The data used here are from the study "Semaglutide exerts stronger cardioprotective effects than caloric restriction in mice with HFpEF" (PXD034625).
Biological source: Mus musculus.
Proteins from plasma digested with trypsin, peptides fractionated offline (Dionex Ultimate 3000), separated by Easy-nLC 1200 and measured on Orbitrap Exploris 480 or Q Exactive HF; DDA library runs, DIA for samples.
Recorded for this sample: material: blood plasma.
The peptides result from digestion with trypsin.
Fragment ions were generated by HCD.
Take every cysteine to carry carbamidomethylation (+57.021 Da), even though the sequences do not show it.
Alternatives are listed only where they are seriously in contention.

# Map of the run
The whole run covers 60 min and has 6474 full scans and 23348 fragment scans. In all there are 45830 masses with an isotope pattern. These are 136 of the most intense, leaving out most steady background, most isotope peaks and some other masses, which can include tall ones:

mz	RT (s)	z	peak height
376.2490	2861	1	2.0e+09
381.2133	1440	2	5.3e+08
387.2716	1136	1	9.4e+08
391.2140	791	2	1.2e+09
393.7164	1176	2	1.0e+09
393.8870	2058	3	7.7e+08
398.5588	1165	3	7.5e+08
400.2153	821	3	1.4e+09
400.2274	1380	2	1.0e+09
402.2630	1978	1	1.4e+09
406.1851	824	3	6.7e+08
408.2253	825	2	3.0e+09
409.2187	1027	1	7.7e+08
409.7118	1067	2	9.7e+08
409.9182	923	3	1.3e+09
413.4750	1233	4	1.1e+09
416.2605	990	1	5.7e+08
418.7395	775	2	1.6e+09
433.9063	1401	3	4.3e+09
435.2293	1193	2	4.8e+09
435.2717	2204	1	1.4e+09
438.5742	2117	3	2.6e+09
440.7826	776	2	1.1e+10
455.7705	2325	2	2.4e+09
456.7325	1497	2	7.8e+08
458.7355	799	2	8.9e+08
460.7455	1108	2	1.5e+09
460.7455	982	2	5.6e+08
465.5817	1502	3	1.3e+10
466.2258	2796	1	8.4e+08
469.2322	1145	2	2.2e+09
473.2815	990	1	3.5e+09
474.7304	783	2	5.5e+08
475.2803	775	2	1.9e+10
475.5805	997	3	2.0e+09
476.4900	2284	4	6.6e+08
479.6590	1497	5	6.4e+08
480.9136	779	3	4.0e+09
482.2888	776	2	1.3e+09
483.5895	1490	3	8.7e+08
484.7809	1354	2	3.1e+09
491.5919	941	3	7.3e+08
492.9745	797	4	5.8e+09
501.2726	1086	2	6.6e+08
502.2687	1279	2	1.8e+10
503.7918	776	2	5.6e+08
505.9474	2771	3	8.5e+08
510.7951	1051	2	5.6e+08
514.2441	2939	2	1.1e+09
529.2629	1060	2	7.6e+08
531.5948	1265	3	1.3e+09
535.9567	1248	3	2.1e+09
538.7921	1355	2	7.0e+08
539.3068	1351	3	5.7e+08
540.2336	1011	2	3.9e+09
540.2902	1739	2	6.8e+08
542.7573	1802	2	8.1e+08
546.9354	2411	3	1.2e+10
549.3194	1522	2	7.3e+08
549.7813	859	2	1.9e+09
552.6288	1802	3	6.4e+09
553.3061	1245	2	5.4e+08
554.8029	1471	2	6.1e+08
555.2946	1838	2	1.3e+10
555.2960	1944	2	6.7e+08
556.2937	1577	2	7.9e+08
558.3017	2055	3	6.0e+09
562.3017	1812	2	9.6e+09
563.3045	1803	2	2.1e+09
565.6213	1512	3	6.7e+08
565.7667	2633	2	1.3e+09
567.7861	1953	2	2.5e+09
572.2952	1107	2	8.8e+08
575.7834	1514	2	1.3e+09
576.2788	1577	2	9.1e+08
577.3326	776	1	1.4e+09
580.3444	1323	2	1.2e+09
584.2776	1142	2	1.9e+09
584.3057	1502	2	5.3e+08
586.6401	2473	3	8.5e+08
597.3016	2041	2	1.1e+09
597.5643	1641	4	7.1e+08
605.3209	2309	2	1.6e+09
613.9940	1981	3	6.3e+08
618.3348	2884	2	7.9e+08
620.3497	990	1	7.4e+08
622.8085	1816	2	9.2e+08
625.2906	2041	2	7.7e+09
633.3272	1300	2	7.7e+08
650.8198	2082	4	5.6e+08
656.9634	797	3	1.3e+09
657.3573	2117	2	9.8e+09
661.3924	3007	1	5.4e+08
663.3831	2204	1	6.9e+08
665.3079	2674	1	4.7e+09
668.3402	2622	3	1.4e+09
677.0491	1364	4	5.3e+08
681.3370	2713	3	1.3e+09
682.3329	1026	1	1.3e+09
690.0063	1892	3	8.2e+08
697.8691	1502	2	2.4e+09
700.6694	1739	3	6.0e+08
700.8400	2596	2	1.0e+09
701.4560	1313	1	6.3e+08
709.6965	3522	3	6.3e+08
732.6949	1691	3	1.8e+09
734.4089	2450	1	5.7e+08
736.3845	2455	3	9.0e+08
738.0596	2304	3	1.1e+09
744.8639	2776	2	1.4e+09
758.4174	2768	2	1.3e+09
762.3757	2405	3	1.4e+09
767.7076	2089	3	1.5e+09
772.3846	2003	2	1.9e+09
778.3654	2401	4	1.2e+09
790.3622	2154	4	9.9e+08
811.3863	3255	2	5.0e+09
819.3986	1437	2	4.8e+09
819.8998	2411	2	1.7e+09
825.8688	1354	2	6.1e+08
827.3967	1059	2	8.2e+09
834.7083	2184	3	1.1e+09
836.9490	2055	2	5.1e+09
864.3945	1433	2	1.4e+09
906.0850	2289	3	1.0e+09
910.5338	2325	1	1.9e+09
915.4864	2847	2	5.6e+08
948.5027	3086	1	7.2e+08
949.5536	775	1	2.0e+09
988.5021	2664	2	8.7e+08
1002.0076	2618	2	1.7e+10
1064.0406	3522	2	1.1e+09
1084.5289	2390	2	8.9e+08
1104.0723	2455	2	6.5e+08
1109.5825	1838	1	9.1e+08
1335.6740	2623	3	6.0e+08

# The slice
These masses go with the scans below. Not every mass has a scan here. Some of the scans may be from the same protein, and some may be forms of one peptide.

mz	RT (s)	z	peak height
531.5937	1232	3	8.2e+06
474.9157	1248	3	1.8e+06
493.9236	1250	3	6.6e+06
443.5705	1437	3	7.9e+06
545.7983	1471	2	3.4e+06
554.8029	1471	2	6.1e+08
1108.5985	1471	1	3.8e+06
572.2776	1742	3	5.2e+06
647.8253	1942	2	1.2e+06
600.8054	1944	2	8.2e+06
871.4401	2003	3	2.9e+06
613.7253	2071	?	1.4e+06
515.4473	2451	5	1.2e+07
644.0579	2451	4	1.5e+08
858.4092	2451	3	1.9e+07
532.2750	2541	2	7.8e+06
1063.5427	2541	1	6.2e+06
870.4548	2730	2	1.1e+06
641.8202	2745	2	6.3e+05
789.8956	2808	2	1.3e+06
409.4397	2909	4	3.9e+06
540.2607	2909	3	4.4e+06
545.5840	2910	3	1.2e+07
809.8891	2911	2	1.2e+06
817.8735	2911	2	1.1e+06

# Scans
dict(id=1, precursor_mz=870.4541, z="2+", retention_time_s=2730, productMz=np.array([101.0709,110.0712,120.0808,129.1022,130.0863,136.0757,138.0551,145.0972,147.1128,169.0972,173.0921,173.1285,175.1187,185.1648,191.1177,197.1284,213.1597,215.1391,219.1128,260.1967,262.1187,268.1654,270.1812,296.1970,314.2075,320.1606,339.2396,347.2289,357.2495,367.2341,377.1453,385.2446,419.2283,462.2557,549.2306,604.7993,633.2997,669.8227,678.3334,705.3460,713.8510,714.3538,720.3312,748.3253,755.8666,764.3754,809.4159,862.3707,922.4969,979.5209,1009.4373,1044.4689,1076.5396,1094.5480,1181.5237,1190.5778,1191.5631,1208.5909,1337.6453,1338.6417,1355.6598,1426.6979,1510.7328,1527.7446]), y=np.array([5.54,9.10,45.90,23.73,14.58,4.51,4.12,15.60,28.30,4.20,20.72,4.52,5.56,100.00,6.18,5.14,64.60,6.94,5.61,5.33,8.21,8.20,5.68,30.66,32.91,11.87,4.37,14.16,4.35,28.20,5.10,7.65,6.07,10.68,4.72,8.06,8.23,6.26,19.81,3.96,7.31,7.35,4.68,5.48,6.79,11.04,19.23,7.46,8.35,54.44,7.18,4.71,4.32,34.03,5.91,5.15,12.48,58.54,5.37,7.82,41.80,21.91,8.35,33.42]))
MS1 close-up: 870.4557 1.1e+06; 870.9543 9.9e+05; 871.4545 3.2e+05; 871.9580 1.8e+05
Fragment ions:
y1+	147.1128
y2+	260.1967
y3+	347.2289
y4+	462.2557
y7+	809.4159
y8+	922.4969
y9+	979.5209
y10+	1094.5480
y11+	1208.5909
y11++	604.7993
y12+	1355.6598
y12++	678.3334
y13+	1426.6979
y13++	713.8510
y14+	1527.7446
y14++	764.3754
b2+	213.1597
b3+	314.2075
b4+	385.2446
y1-H2O+	129.1022
y1-NH3+	130.0863
y10-H2O+	1076.5396
y11-H2O+	1190.5778
y11-NH3+	1191.5631
y12-H2O+	1337.6453
y12-NH3+	1338.6417
y12-NH3++	669.8227
y14-NH3++	755.8666
b3-H2O+	296.1970
b4-H2O+	367.2341
a2+	185.1648
a4+	357.2495
internal TA-CO	145.0972
internal TA	173.0921
internal AF-CO	191.1177
internal IT-H2O	197.1284
internal IT	215.1391
internal AF	219.1128
internal FN	262.1187
internal TAF	320.1606
internal FND	377.1453
immonium H	110.0712
immonium F	120.0808
y13++ iso1	714.3538
Putative peptide: VITAFNDGLN[Ammonia-loss]HLDSLK
Conf.: 70%
Protein: Hemoglobin subunit beta-1 (Hbb-b1, P02088) (or a close relative), if the peptide is right

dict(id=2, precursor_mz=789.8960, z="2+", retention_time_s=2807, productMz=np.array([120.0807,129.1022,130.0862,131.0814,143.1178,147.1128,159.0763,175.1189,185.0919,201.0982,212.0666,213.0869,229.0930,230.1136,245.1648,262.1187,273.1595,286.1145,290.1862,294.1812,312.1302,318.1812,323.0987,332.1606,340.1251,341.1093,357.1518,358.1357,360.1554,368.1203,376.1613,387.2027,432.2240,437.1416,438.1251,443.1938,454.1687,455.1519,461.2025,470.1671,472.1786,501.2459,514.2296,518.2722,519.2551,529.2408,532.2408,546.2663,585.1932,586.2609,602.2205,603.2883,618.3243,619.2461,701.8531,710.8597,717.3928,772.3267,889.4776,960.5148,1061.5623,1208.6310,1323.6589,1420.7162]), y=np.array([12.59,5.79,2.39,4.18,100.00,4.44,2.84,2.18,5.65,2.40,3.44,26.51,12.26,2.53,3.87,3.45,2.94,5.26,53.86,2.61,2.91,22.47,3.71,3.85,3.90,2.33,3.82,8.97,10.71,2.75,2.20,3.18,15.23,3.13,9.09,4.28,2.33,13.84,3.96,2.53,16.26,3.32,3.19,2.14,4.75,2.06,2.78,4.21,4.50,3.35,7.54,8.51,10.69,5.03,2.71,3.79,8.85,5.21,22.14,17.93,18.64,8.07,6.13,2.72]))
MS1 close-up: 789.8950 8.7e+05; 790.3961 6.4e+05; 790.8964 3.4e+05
Fragment ions:
y1+	147.1128
y2+	294.1812
y5+	519.2551
y6+	618.3243
y7+	717.3928
y9+	889.4776
y10+	960.5148
y11+	1061.5623
y12+	1208.6310
y13+	1323.6589
y14+	1420.7162
y14++	710.8597
b2+	159.0763
y1-H2O+	129.1022
y1-NH3+	130.0862
y5-H2O+	501.2459
y14-H2O++	701.8531
a2+	131.0814
internal PDF	360.1554
internal PDFT	461.2025
internal PDFTA	532.2408
immonium F	120.0807
Putative peptide: SAPDFTATAVVD[Dehydrated]GAFK
Conf.: 80%
Protein: Peroxiredoxin-2 (Prdx2, Q61171), if the peptide is right

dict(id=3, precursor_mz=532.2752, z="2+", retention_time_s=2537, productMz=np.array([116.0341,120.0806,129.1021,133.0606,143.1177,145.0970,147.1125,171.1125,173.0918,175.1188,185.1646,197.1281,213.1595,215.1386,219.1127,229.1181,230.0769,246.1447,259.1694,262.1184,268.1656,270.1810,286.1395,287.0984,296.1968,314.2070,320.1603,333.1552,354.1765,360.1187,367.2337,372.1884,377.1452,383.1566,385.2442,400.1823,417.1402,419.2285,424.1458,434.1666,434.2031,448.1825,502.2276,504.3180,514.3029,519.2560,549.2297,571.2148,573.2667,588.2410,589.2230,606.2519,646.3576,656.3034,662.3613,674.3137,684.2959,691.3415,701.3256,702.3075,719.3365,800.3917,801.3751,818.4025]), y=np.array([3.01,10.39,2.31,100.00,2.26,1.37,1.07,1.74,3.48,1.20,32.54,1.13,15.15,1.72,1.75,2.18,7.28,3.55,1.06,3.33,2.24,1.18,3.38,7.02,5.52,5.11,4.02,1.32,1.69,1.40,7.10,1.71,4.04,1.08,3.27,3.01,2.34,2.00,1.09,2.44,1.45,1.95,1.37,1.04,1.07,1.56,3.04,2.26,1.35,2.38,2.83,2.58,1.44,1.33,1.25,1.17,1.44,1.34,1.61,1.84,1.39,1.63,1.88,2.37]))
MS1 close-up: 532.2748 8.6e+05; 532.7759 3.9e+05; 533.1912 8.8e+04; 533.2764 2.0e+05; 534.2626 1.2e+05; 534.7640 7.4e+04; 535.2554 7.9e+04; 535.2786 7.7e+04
Fragment ions:
y1+	133.0606
y2+	246.1447
b2+	213.1595
b3+	314.2070
b4+	385.2442
b6+	646.3576
b8+	818.4025
y1-NH3+	116.0341
y2-NH3+	229.1181
y3-NH3+	286.1395
y4-H2O+	400.1823
b3-H2O+	296.1968
b4-H2O+	367.2337
b5-H2O+	514.3029
b8-H2O+	800.3917
b8-NH3+	801.3751
a2+	185.1646
internal GL-CO	143.1177
internal TA-CO	145.0970
internal GL	171.1125
internal TA	173.0918
internal IT-H2O	197.1281
internal IT	215.1386
internal AF	219.1127
internal ND	230.0769
internal FN	262.1184
internal NDG	287.0984
internal TAF	320.1603
internal AFN	333.1552
internal FND	377.1452
internal FNDG	434.1666
internal TAFN	434.2031
internal AFND	448.1825
immonium F	120.0806
Putative peptide: VITAFNDGLN
Conf.: 99%
Protein: Hemoglobin subunit beta-1 (Hbb-b1, P02088) (or a close relative)

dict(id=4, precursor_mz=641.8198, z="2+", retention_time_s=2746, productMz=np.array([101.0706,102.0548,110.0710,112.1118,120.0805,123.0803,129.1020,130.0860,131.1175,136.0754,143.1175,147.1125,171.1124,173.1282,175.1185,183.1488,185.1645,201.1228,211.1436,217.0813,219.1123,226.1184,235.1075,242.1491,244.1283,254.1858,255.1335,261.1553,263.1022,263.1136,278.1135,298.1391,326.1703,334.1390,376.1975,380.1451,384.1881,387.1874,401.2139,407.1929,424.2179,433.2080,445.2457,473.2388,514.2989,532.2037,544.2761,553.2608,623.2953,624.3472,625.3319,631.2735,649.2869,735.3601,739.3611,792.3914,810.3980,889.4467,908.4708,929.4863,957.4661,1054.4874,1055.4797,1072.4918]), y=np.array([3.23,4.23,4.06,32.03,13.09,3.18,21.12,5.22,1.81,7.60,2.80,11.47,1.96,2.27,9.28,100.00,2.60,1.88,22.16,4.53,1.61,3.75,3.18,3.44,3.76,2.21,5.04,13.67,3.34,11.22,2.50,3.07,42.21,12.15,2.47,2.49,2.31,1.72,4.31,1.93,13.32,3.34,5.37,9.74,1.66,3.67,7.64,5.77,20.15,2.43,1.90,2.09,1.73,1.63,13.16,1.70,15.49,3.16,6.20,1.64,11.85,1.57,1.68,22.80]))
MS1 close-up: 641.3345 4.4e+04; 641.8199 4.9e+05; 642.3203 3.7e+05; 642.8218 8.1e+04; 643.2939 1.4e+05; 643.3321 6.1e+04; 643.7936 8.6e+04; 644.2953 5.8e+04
Fragment ions:
y1+	147.1125
y2+	261.1553
y3+	424.2179
y4+	553.2608
y6+	739.3611
y7+	810.3980
y8+	957.4661
y9+	1072.4918
b2+	211.1436
b3+	326.1703
b4+	473.2388
b5+	544.2761
y1-H2O+	129.1020
y1-NH3+	130.0860
y2-NH3+	244.1283
y3-NH3+	407.1929
y7-H2O+	792.3914
y9-H2O+	1054.4874
b6-H2O+	625.3319
a2+	183.1488
a4+	445.2457
internal AV-CO	143.1175
internal AV	171.1124
internal SE	217.0813
internal FA	219.1123
internal DF-CO	235.1075
internal DF	263.1022
internal YN	278.1135
internal DFA	334.1390
internal SEY	380.1451
internal AVSE	387.1874
internal DFAV	433.2080
immonium E	102.0548
immonium F	120.0805
immonium Y	136.0754
Putative peptide: [Delta:H(2)C(2)]-ALDFAVSEYNK
Conf.: 80%
Protein: Cystatin-C (Cst3, P21460), if the peptide is right

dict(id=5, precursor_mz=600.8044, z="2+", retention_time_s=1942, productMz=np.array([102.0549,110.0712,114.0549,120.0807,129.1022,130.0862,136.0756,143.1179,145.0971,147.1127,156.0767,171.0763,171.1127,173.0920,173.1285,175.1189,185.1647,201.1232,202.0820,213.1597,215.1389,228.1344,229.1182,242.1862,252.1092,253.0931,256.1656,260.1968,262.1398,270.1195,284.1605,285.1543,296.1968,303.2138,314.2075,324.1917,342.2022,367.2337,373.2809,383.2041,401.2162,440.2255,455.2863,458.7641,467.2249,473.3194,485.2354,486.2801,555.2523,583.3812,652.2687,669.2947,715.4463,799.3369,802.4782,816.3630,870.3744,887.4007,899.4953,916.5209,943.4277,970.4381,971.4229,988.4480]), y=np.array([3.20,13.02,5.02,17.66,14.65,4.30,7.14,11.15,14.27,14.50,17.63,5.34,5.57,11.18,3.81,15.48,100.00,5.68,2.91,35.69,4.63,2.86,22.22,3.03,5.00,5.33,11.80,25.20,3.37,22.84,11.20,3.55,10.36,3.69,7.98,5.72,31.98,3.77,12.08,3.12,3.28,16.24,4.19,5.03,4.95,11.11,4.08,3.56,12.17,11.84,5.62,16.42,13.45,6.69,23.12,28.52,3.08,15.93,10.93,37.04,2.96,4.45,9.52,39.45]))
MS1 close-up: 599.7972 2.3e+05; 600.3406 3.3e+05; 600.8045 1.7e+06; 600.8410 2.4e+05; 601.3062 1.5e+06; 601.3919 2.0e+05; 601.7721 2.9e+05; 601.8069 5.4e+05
Relative to scan 3, the neutral mass is about 137.06 Da heavier. Recurring here: scan 3's b2+ and b3+. Moved by the same mass: scan 3's y1+ to 270.1195 (y2+ here), y2+ to 383.2041 (y3+ here).
Fragment ions:
y1+	156.0767
y2+	270.1195
y3+	383.2041
y4+	440.2255
y5+	555.2523
y6+	669.2947
y7+	816.3630
y8+	887.4007
y9+	988.4480
b2+	213.1597
b3+	314.2075
y2-H2O+	252.1092
y2-NH3+	253.0931
y6-NH3+	652.2687
y7-NH3+	799.3369
y8-NH3+	870.3744
y9-H2O+	970.4381
y9-NH3+	971.4229
b3-H2O+	296.1968
b4-H2O+	367.2337
a2+	185.1647
internal GL-CO	143.1179
internal TA-CO	145.0971
internal GL	171.1127
internal TA	173.0920
internal IT	215.1389
internal LN	228.1344
internal GLN	285.1543
immonium H	110.0712
immonium F	120.0807
Putative peptide: VITAFNDGLNH
Conf.: 99%
Protein: Hemoglobin subunit beta-1 (Hbb-b1, P02088) (or a close relative)

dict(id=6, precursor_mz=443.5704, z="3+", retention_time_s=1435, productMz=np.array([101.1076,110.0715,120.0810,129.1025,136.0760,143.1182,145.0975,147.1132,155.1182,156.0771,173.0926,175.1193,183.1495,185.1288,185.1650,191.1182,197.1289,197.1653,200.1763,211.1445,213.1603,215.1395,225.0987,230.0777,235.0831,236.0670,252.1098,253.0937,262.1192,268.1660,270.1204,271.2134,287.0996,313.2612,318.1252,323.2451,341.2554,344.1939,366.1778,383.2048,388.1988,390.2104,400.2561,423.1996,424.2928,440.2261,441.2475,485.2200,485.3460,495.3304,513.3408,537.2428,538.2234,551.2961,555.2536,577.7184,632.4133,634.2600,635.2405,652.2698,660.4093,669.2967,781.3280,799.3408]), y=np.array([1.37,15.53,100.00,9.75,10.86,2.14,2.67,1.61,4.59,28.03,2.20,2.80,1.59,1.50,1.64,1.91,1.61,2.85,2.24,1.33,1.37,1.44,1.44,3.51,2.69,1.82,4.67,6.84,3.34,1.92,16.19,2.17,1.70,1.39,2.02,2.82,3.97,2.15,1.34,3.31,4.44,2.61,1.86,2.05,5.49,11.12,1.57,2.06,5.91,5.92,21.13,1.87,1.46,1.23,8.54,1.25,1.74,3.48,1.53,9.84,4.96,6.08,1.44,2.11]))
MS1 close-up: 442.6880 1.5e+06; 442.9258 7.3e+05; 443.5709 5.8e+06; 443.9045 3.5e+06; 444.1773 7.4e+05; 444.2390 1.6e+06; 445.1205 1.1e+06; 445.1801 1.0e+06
Compared with scan 5, the neutral mass is about 128.10 Da heavier. Recurring here: scan 5's y1+, y2+, y3+, y4+, y5+ and y6+. Moved by the same mass: scan 5's b2+ to 341.2554 (b3+ here).
Fragment ions:
y1+	156.0771
y2+	270.1204
y3+	383.2048
y4+	440.2261
y5+	555.2536
y6+	669.2967
b3+	341.2554
b5+	513.3408
b6+	660.4093
y2-H2O+	252.1098
y2-NH3+	253.0937
y3-NH3+	366.1778
y4-NH3+	423.1996
y5-H2O+	537.2428
y5-NH3+	538.2234
y6-NH3+	652.2698
y7-NH3+	799.3408
b2-NH3+	211.1445
b3-H2O+	323.2451
b4-H2O+	424.2928
b5-H2O+	495.3304
a1+	101.1076
a2+	200.1763
a3+	313.2612
a5+	485.3460
a6+	632.4133
internal TA-CO	145.0975
internal TA	173.0926
internal VI-CO	185.1650
internal IT-H2O	197.1289
internal VI	213.1603
internal IT	215.1395
internal ND	230.0777
internal FN	262.1192
internal NDG	287.0996
immonium H	110.0715
immonium F	120.0810
Putative peptide: KVITAFNDGLNH
Conf.: 99%
Protein: Hemoglobin subunit beta-1 (Hbb-b1, P02088) (or a close relative)

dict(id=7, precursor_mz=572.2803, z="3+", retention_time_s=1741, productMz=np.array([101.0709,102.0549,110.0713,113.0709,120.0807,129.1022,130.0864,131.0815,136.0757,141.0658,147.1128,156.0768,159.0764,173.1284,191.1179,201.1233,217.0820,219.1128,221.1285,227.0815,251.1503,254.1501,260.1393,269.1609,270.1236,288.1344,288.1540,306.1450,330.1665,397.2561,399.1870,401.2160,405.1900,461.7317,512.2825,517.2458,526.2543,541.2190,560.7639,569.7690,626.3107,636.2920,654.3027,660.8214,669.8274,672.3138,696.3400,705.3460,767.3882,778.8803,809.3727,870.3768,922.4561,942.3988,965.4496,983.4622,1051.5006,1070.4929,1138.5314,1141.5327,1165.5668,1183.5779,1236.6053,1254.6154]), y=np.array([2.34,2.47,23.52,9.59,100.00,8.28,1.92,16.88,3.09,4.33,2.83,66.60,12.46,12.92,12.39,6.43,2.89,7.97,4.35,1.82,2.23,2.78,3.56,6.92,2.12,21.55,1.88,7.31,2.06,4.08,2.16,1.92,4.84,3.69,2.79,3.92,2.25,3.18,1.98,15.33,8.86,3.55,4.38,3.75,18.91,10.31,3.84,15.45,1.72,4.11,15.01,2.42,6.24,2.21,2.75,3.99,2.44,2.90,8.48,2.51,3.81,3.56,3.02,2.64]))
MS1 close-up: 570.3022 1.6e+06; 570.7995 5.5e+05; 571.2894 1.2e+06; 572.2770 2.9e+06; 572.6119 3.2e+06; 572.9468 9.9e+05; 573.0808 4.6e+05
Fragment ions:
y1+	156.0768
y2+	269.1609
y3+	397.2561
y4+	512.2825
y5+	672.3138
y6+	809.3727
y6++	405.1900
y7+	922.4561
y7++	461.7317
y8+	1051.5006
y8++	526.2543
y9+	1138.5314
y9++	569.7690
y10++	626.3107
y11++	669.8274
y12++	705.3460
y13++	778.8803
b2+	159.0764
b3+	306.1450
y2-H2O+	251.1503
y5-H2O+	654.3027
y8-H2O++	517.2458
y9-H2O++	560.7639
y11-H2O++	660.8214
y12-H2O++	696.3400
b2-H2O+	141.0658
b3-H2O+	288.1344
a2+	131.0815
internal SL-CO	173.1284
internal FA-CO	191.1179
internal SL	201.1233
internal SE	217.0820
internal FA	219.1128
internal SLS	288.1540
internal LSE	330.1665
internal HCDK	541.2190
immonium E	102.0549
immonium H	110.0713
immonium F	120.0807
Putative peptide: GTFASLSELHCDKLH
Conf.: 99%
Protein: Hemoglobin subunit beta-1 (Hbb-b1, P02088) (or a close relative)

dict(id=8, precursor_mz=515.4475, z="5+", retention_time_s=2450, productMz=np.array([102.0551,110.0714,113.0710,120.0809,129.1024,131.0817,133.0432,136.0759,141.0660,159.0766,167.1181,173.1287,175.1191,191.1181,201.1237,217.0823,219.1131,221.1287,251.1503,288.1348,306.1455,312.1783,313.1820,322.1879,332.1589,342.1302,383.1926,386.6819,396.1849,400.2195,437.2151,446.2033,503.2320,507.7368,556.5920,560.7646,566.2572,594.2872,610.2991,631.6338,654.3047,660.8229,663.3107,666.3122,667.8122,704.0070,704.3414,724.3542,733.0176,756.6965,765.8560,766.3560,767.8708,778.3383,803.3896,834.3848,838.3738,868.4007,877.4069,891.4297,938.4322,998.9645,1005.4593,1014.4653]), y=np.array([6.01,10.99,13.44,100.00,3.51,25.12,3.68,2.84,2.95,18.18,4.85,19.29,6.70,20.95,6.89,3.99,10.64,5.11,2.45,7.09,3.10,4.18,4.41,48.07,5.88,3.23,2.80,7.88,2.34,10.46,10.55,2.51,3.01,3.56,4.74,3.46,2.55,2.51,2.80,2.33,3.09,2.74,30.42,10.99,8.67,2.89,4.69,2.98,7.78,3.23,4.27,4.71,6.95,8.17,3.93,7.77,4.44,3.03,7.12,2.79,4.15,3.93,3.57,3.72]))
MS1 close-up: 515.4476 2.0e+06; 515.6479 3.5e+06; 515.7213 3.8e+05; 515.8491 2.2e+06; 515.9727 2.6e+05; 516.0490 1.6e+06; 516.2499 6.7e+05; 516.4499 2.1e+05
Against scan 7, this peptide measures about 858.38 Da heavier. Shared peaks include scan 7's b2+ and b3+. Shifted by that mass, divided by the ion's charge: that scan's y1+ to 1014.4653 (y8+ here), y6++ to 834.3848 (y13++ here), y9++ to 998.9645 (y16++ here).
Fragment ions:
y1+	175.1191
y2+	322.1879
y3+	437.2151
y3++	219.1131
y4+	566.2572
y5+	663.3107
y5++	332.1589
y6+	778.3383
y7+	877.4069
y8+	1014.4653
y8++	507.7368
y12++	765.8560
y13++	834.3848
y13+++	556.5920
y14+++	594.2872
y16++	998.9645
y16+++	666.3122
y17+++	704.0070
y18+++	733.0176
y19+++	756.6965
b2+	159.0766
b3+	306.1455
b2-H2O+	141.0660
b3-H2O+	288.1348
b5-H2O+	446.2033
a2+	131.0817
internal SL-CO	173.1287
internal SL	201.1237
internal SE	217.0823
internal LH	251.1503
internal DPE	342.1302
immonium E	102.0551
immonium H	110.0714
immonium F	120.0809
immonium C(cam)	133.0432
y17+++ iso1	704.3414
y12++ iso1	766.3560
Putative peptide: GTFASLSELHCDKLHVDPEN[Deamidated]FR
Conf.: 99%
Protein: Hemoglobin subunit beta-1 (Hbb-b1, P02088) (or a close relative)

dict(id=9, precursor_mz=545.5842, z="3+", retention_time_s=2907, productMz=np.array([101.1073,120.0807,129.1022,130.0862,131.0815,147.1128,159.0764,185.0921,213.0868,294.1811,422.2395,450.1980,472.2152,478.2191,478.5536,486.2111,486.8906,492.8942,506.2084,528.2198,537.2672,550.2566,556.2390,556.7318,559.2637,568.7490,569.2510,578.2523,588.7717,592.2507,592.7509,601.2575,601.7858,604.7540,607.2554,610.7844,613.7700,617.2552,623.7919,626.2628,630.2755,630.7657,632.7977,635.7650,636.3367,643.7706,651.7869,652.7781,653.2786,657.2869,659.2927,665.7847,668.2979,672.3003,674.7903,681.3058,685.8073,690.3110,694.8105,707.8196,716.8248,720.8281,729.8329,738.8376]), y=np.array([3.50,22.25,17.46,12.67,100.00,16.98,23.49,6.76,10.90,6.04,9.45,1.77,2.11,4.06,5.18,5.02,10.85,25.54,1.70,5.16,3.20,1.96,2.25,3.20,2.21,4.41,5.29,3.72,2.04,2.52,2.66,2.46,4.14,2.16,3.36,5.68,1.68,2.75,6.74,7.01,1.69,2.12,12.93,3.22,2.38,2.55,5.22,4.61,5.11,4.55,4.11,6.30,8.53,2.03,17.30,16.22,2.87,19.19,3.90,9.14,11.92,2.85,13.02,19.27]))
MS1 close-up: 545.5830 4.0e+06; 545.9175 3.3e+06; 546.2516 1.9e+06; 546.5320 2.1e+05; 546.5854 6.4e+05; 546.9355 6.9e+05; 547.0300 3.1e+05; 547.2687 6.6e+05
Fragment ions: no ion series assigned
Putative peptide: unassigned

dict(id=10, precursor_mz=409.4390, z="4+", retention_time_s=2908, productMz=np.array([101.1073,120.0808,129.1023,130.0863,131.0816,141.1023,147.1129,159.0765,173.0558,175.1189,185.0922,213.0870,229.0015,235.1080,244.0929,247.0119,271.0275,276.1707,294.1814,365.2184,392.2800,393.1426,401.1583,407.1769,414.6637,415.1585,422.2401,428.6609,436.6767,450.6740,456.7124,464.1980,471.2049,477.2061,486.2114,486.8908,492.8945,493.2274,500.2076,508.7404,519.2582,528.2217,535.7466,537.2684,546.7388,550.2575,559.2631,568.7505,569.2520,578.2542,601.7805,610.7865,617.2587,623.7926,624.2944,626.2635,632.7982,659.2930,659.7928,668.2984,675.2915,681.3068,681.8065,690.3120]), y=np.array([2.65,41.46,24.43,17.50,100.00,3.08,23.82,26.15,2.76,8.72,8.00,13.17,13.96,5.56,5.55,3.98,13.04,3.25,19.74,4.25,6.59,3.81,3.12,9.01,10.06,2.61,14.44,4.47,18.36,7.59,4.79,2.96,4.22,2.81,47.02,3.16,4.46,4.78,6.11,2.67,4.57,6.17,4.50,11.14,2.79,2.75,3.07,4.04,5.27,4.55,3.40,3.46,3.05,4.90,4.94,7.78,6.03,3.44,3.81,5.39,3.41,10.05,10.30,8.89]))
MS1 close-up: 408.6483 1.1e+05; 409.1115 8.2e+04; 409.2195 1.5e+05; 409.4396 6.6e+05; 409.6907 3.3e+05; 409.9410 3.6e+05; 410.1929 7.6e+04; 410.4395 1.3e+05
Fragment ions:
y1+	147.1129
y2+	294.1814
y3+	365.2184
y4+	422.2401
y10++	508.7404
y11++	559.2631
y12++	632.7982
b2+	159.0765
b7+	690.3120
y1-H2O+	129.1023
y1-NH3+	130.0863
y2-H2O+	276.1707
y11-H2O++	550.2575
y12-H2O++	623.7926
y13-H2O++	681.3068
a2+	131.0816
internal PD-CO	185.0922
internal PD	213.0870
immonium K	101.1073
immonium F	120.0808
y12-H2O++ iso1	624.2944
y13-H2O++ iso1	681.8065
Putative peptide: SAPDFTATAVVDGAFK and a calcium ion in place of two protons (+37.947 Da), position not fixed by the fragments
Conf.: 90%
Protein: Peroxiredoxin-2 (Prdx2, Q61171)

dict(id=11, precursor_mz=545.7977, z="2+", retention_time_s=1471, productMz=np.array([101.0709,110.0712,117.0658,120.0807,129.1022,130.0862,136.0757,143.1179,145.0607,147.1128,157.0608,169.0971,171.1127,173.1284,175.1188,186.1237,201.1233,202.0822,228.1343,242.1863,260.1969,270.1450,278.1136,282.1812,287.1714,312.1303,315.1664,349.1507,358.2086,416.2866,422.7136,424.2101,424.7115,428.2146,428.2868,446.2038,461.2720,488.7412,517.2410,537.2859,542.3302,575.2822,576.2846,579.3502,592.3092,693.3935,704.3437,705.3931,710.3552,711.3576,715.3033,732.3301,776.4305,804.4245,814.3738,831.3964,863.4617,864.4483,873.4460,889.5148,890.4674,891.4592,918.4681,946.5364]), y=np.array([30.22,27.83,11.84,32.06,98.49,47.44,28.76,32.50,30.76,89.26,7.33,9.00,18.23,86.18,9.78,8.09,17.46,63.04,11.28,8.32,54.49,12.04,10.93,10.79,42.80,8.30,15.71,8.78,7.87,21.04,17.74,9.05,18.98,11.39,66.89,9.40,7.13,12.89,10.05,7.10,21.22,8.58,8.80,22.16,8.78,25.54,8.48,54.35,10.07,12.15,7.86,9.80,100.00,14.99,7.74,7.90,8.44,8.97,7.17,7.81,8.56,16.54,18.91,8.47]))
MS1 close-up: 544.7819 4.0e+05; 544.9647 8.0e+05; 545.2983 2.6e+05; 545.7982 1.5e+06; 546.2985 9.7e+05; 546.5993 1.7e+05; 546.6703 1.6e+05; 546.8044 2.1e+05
Fragment ions:
y1+	147.1128
y2+	260.1969
y4+	416.2866
y5+	579.3502
y6+	693.3935
y8+	890.4674
b2+	201.1233
b3+	270.1450
b7+	732.3301
b8+	831.3964
y1-H2O+	129.1022
y1-NH3+	130.0862
y2-H2O+	242.1863
y7-NH3+	804.4245
y8-NH3+	873.4460
b7-NH3+	715.3033
b8-NH3+	814.3738
a2+	173.1284
precursor-NH3++	537.2859
internal S[Dehydrated]QN	312.1303
immonium Q	101.0709
immonium Y	136.0757
Putative peptide: SLS[Dehydrated]QNYGVLK
Conf.: 90%
Protein: Peroxiredoxin-2 (Prdx2, Q61171)

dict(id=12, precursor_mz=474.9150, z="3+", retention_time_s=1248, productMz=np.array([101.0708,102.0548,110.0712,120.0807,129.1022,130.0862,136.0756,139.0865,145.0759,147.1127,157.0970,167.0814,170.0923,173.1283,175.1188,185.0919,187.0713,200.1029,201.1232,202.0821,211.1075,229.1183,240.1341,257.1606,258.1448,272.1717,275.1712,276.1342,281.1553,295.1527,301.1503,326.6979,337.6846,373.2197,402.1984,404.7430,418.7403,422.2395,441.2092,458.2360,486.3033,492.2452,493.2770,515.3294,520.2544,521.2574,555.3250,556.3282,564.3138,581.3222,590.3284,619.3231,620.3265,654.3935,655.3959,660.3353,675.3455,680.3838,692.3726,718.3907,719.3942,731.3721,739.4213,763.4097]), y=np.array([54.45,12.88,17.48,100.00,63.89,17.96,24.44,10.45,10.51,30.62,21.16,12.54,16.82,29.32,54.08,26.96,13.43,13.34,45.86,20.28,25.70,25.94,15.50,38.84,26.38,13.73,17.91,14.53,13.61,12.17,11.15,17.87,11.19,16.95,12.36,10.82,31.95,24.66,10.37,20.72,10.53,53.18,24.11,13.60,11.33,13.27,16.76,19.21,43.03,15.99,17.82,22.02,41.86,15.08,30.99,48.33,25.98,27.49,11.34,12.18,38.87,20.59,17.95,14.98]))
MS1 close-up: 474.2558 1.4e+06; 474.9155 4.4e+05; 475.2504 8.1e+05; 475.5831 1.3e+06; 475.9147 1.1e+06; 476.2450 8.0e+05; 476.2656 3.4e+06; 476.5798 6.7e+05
Fragment ions:
y1+	147.1127
y2+	275.1712
y3+	422.2395
y4+	493.2770
y5+	564.3138
y6+	692.3726
y7+	763.4097
b4+	492.2452
b5++	295.1527
b6+	660.3353
b7+	731.3721
y1-H2O+	129.1022
y1-NH3+	130.0862
y2-H2O+	257.1606
y2-NH3+	258.1448
y6-NH3+	675.3455
internal PAA	240.1341
immonium Q	101.0708
immonium F	120.0807
Putative peptide: KDFTPAAQAAFQK
Conf.: 90%
Protein: Hemoglobin subunit beta-1 (Hbb-b1, P02088) (or a close relative)

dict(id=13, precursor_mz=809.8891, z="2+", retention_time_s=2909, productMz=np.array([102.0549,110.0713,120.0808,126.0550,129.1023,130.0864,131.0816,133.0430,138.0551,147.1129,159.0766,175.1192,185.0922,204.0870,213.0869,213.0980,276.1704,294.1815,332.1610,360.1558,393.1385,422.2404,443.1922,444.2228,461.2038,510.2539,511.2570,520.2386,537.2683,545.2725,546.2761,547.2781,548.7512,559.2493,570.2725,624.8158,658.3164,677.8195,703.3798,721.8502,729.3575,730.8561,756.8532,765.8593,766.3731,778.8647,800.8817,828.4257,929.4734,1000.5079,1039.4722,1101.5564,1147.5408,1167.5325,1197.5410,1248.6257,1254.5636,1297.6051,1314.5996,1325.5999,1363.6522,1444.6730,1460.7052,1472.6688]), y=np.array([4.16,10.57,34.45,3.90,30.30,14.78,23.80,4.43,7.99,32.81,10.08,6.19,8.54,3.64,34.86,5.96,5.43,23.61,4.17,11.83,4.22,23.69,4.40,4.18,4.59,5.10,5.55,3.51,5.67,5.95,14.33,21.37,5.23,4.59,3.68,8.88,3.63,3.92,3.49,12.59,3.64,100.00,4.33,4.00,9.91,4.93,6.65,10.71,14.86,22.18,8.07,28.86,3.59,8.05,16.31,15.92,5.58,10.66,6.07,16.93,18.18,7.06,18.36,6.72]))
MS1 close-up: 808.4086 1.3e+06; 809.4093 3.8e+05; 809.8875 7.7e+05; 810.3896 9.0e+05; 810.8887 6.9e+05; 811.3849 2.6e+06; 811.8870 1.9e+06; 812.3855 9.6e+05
Relative to scan 10, the neutral mass is about 15.96 Da lighter. The peaks in common include that scan's b2+, y1+, y2+ and y4+. Shifted by that mass, divided by the ion's charge: that scan's y12++ to 624.8158.
Fragment ions:
y1+	147.1129
y2+	294.1815
y4+	422.2404
y5+	559.2493
y6+	658.3164
y8+	828.4257
y9+	929.4734
y10+	1000.5079
y11+	1101.5564
y12+	1248.6257
y12++	624.8158
y13+	1363.6522
y14+	1460.7052
y14++	730.8561
y15++	766.3731
b2+	159.0766
b12+	1197.5410
b13+	1254.5636
b14+	1325.5999
b15+	1472.6688
y1-H2O+	129.1023
y1-NH3+	130.0864
y2-H2O+	276.1704
y14-H2O++	721.8502
a2+	131.0816
a14+	1297.6051
a15+	1444.6730
precursor-H2O++	800.8817
internal PD-CO	185.0922
internal PD	213.0869
internal PDF	360.1558
internal PDFT	461.2038
immonium F	120.0808
Putative peptide: SAPDFTATAVVDGAFK with a sodium ion in place of a proton (+21.982 Da); the site is not settled
Conf.: 90%
Protein: Peroxiredoxin-2 (Prdx2, Q61171)

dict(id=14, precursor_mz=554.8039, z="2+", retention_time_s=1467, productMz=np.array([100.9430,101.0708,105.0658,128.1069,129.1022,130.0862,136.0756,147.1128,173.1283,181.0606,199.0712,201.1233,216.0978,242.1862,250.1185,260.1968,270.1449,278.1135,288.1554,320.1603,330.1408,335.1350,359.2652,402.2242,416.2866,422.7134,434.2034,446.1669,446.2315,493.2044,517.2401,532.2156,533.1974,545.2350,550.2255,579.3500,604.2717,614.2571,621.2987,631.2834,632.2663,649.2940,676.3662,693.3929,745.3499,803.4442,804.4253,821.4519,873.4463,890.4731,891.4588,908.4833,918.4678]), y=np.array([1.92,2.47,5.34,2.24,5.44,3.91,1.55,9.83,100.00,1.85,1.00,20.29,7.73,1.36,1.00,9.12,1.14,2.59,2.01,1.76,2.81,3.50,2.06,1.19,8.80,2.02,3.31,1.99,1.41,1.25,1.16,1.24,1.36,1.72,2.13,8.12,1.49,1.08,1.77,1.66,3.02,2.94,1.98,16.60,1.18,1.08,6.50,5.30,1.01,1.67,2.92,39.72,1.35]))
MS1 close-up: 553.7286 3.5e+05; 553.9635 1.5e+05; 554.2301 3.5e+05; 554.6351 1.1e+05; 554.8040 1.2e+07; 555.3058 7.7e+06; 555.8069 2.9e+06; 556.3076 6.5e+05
Compared with scan 11, this peptide measures about 18.01 Da heavier. The peaks in common include that scan's b2+, y1+, y2+, y4+, y5+ and y6+. Shifted by that mass: that scan's b3+ to 288.1554, y8+ to 908.4833.
Fragment ions:
y1+	147.1128
y2+	260.1968
y3+	359.2652
y4+	416.2866
y5+	579.3500
y6+	693.3929
y7+	821.4519
y8+	908.4833
b2+	201.1233
b3+	288.1554
y1-H2O+	129.1022
y1-NH3+	130.0862
y2-H2O+	242.1862
y6-NH3+	676.3662
y7-NH3+	804.4253
y8-H2O+	890.4731
y8-NH3+	891.4588
y8-NH3++	446.2315
b3-H2O+	270.1449
a2+	173.1283
internal SQ	216.0978
internal NY-CO	250.1185
internal NY	278.1135
internal YGV	320.1603
internal SQN	330.1408
internal NYG	335.1350
internal NYGV	434.2034
internal SQNY	493.2044
immonium Q	101.0708
immonium Y	136.0756
Putative peptide: SLSQNYGVLK
Conf.: 99%
Protein: Peroxiredoxin-2 (Prdx2, Q61171)

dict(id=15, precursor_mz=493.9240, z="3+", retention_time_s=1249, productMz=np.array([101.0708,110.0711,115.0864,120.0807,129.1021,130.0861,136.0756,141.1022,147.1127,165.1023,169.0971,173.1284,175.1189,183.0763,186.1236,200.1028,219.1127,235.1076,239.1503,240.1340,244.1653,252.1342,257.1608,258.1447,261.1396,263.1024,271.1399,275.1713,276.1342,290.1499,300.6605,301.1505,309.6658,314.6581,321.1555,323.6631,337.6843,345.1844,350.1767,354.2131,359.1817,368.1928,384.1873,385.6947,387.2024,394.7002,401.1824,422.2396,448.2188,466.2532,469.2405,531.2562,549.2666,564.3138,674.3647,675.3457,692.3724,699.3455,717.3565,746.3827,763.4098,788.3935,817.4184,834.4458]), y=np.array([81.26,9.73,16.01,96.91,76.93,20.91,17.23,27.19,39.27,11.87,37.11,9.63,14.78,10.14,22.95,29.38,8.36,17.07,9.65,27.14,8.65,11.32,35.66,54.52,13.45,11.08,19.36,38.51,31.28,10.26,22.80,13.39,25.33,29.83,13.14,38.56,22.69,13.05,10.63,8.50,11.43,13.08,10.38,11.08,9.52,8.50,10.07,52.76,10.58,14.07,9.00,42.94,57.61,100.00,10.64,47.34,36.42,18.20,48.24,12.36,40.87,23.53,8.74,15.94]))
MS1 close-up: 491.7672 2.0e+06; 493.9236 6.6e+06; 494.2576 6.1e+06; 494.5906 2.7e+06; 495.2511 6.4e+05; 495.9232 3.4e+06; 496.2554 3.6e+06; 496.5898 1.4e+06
Against scan 12, the neutral mass is about 57.03 Da heavier. The two peak together, so the shorter may have broken off the longer in the ion source. Recurring here: that scan's y1+, y2+, y3+, y5+, y6+ and y7+. Shifted by that mass, divided by the ion's charge: that scan's b4+ to 549.2666 (b5+ here), b5++ to 323.6631 (b6++ here), b6+ to 717.3565 (b7+ here), b7+ to 788.3935 (b8+ here).
Fragment ions:
y1+	147.1127
y2+	275.1713
y3+	422.2396
y5+	564.3138
y6+	692.3724
y7+	763.4098
y8+	834.4458
y9++	466.2532
b2+	186.1236
b3+	301.1505
b4+	448.2188
b5+	549.2666
b6++	323.6631
b7+	717.3565
b7++	359.1817
b8+	788.3935
b8++	394.7002
y1-H2O+	129.1021
y1-NH3+	130.0861
y2-H2O+	257.1608
y2-NH3+	258.1447
y6-NH3+	675.3457
y7-NH3+	746.3827
y8-NH3+	817.4184
b2-NH3+	169.0971
b5-H2O+	531.2562
b6-H2O++	314.6581
b7-H2O+	699.3455
b7-H2O++	350.1767
b8-H2O++	385.6947
internal AQ	200.1028
internal AF	219.1127
internal DF-CO	235.1076
internal PAA	240.1340
internal DF	263.1024
internal AAQ	271.1399
internal FQ	276.1342
internal AAF	290.1499
internal PAAQ	368.1928
immonium Q	101.0708
immonium F	120.0807
Putative peptide: GKDFTPAAQAAFQK
Conf.: 99%
Protein: Hemoglobin subunit beta-1 (Hbb-b1, P02088) (or a close relative)

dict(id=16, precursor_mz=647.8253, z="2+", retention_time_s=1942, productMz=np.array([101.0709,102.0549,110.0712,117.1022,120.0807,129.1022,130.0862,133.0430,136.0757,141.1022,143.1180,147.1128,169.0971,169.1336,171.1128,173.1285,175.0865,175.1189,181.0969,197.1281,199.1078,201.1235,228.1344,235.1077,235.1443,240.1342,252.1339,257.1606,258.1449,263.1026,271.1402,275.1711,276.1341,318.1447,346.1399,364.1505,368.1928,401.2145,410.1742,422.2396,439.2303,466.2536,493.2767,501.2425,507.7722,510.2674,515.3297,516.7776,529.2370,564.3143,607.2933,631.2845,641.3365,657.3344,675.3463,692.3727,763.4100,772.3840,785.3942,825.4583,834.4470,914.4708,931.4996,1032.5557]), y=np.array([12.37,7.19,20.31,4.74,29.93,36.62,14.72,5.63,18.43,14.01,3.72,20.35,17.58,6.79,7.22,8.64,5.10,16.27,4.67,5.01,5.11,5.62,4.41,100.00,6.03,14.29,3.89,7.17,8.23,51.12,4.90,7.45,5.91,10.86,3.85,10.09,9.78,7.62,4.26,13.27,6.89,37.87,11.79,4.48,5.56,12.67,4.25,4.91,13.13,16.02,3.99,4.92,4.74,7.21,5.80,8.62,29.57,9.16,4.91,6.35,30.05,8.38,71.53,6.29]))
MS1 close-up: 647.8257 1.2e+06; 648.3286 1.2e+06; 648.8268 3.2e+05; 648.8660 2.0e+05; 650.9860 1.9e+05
Compared with scan 12, the neutral mass is about 128.09 Da lighter. The peaks in common include scan 12's y1+, y2+, y3+, y4+, y5+, y6+ and y7+. Shifted by that mass: scan 12's b4+ to 364.1505 (b3+ here).
Fragment ions:
y1+	147.1128
y2+	275.1711
y3+	422.2396
y4+	493.2767
y5+	564.3143
y6+	692.3727
y7+	763.4100
y8+	834.4470
y9+	931.4996
y9++	466.2536
y10+	1032.5557
y10++	516.7776
b2+	263.1026
b3+	364.1505
y1-H2O+	129.1022
y1-NH3+	130.0862
y2-H2O+	257.1606
y2-NH3+	258.1449
y6-NH3+	675.3463
y9-NH3+	914.4708
y10-H2O++	507.7722
b3-H2O+	346.1399
a2+	235.1077
internal PA-CO	141.1022
internal PA	169.0971
internal TP-CO	171.1128
internal TP-H2O	181.0969
internal TP	199.1078
internal PAA	240.1342
internal AAQ	271.1402
internal FQ	276.1341
internal PAAQ	368.1928
internal PAAQA	439.2303
internal PAAQAA	510.2674
immonium Q	101.0709
immonium F	120.0807
Putative peptide: DFTPAAQAAFQK
Conf.: 99%
Protein: Hemoglobin subunit beta-1 (Hbb-b1, P02088) (or a close relative)

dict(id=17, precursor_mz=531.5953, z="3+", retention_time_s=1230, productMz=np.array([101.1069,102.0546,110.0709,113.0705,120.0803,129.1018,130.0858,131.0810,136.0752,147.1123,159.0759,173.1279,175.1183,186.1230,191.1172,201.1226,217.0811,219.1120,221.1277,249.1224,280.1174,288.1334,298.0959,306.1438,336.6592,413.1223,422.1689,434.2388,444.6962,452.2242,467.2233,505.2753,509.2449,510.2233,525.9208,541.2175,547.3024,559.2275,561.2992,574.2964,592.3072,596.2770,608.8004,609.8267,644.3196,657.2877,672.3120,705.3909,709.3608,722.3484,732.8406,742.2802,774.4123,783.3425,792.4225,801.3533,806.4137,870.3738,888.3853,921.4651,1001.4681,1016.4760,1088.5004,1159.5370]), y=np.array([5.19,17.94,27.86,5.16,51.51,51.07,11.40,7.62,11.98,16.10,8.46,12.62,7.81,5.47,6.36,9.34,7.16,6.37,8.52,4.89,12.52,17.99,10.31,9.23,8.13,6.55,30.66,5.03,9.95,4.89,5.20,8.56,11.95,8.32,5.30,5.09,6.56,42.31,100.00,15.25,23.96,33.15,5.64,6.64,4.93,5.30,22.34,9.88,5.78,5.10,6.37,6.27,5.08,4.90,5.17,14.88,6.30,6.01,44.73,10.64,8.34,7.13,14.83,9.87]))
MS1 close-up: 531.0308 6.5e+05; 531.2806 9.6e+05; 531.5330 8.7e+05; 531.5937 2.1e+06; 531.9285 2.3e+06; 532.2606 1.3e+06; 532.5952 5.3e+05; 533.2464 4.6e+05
Fragment ions:
y1+	147.1123
y3+	422.1689
y4+	559.2275
y4++	280.1174
y5+	672.3120
y5++	336.6592
y6+	801.3533
y7+	888.3853
y7++	444.6962
y8+	1001.4681
y9+	1088.5004
y10+	1159.5370
y13++	732.8406
b2+	186.1230
b4+	434.2388
b5+	505.2753
b6+	592.3072
b7+	705.3909
b8+	792.4225
b9+	921.4651
y1-H2O+	129.1018
y1-NH3+	130.0858
y4-H2O+	541.2175
y6-H2O+	783.3425
y7-H2O+	870.3738
b6-H2O+	574.2964
b8-H2O+	774.4123
a1+	101.1069
precursor-NH3+++	525.9208
internal GT-CO	131.0810
internal GT	159.0759
internal SL-CO	173.1279
internal FA-CO	191.1172
internal SL	201.1226
internal SE	217.0811
internal FA	219.1120
internal TF-CO	221.1277
internal TF	249.1224
internal GTF-H2O	288.1334
internal HC	298.0959
internal GTF	306.1438
internal HCD	413.1223
internal SELH	467.2233
immonium E	102.0546
immonium H	110.0709
immonium F	120.0803
Putative peptide: KGTFASLSELHCDK
Conf.: 99%
Protein: Hemoglobin subunit beta-1 (Hbb-b1, P02088) (or a close relative)

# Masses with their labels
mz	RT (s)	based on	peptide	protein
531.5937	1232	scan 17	KGTFASLSELHCDK	Hbb-b1 (or a close relative)
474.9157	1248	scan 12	KDFTPAAQAAFQK	Hbb-b1 (or a close relative)
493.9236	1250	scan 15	GKDFTPAAQAAFQK	Hbb-b1 (or a close relative)
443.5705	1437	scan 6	KVITAFNDGLNH	Hbb-b1 (or a close relative)
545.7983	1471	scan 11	SLS[Dehydrated]QNYGVLK	Prdx2
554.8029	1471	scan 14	SLSQNYGVLK	Prdx2
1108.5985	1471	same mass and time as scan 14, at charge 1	SLSQNYGVLK	Prdx2
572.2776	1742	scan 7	GTFASLSELHCDKLH	Hbb-b1 (or a close relative)
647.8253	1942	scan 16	DFTPAAQAAFQK	Hbb-b1 (or a close relative)
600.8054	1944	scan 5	VITAFNDGLNH	Hbb-b1 (or a close relative)
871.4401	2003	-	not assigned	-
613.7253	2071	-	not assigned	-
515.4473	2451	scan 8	GTFASLSELHCDKLHVDPEN[Deamidated]FR	Hbb-b1 (or a close relative)
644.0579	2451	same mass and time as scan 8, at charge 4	GTFASLSELHCDKLHVDPEN[Deamidated]FR	Hbb-b1 (or a close relative)
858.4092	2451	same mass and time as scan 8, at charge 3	GTFASLSELHCDKLHVDPEN[Deamidated]FR	Hbb-b1 (or a close relative)
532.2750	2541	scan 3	VITAFNDGLN	Hbb-b1 (or a close relative)
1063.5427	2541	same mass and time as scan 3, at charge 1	VITAFNDGLN	Hbb-b1 (or a close relative)
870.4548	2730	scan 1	VITAFNDGLN[Ammonia-loss]HLDSLK (uncertain)	Hbb-b1 (or a close relative), if the peptide is right
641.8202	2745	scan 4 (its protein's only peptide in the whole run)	[Delta:H(2)C(2)]-ALDFAVSEYNK (uncertain)	Cst3, if the peptide is right (rests on one peptide)
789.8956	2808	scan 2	SAPDFTATAVVD[Dehydrated]GAFK (uncertain)	Prdx2, if the peptide is right
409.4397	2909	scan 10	SAPDFTATAVVDGAFK and a calcium ion in place of two protons (+37.947 Da), position not fixed by the fragments	Prdx2
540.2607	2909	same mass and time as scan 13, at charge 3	SAPDFTATAVVDGAFK and a sodium ion in place of a proton (+21.982 Da), position not fixed by the fragments	Prdx2
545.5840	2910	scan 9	not assigned	-
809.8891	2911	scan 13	SAPDFTATAVVDGAFK with a sodium ion in place of a proton (+21.982 Da); the site is not settled	Prdx2
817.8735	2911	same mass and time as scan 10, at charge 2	SAPDFTATAVVDGAFK with a calcium ion in place of two protons (+37.947 Da) (unlocalised)	Prdx2

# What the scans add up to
- Scans 3, 5, 6, 7, 8, 12, 15, 16 and 17: 9 peptides of Hemoglobin subunit beta-1 (Hbb-b1, P02088). These scans cover residues 67-78, 83-105 and 120-133 of its 147 residues. 6 of the peptides could also come from a close relative. Scan 1 may belong here too.
- Scans 10, 11, 13 and 14: 2 peptides of Peroxiredoxin-2 (Prdx2, Q61171). These scans cover residues 11-26 and 110-119 of its 198 residues. Scan 2 may belong here too.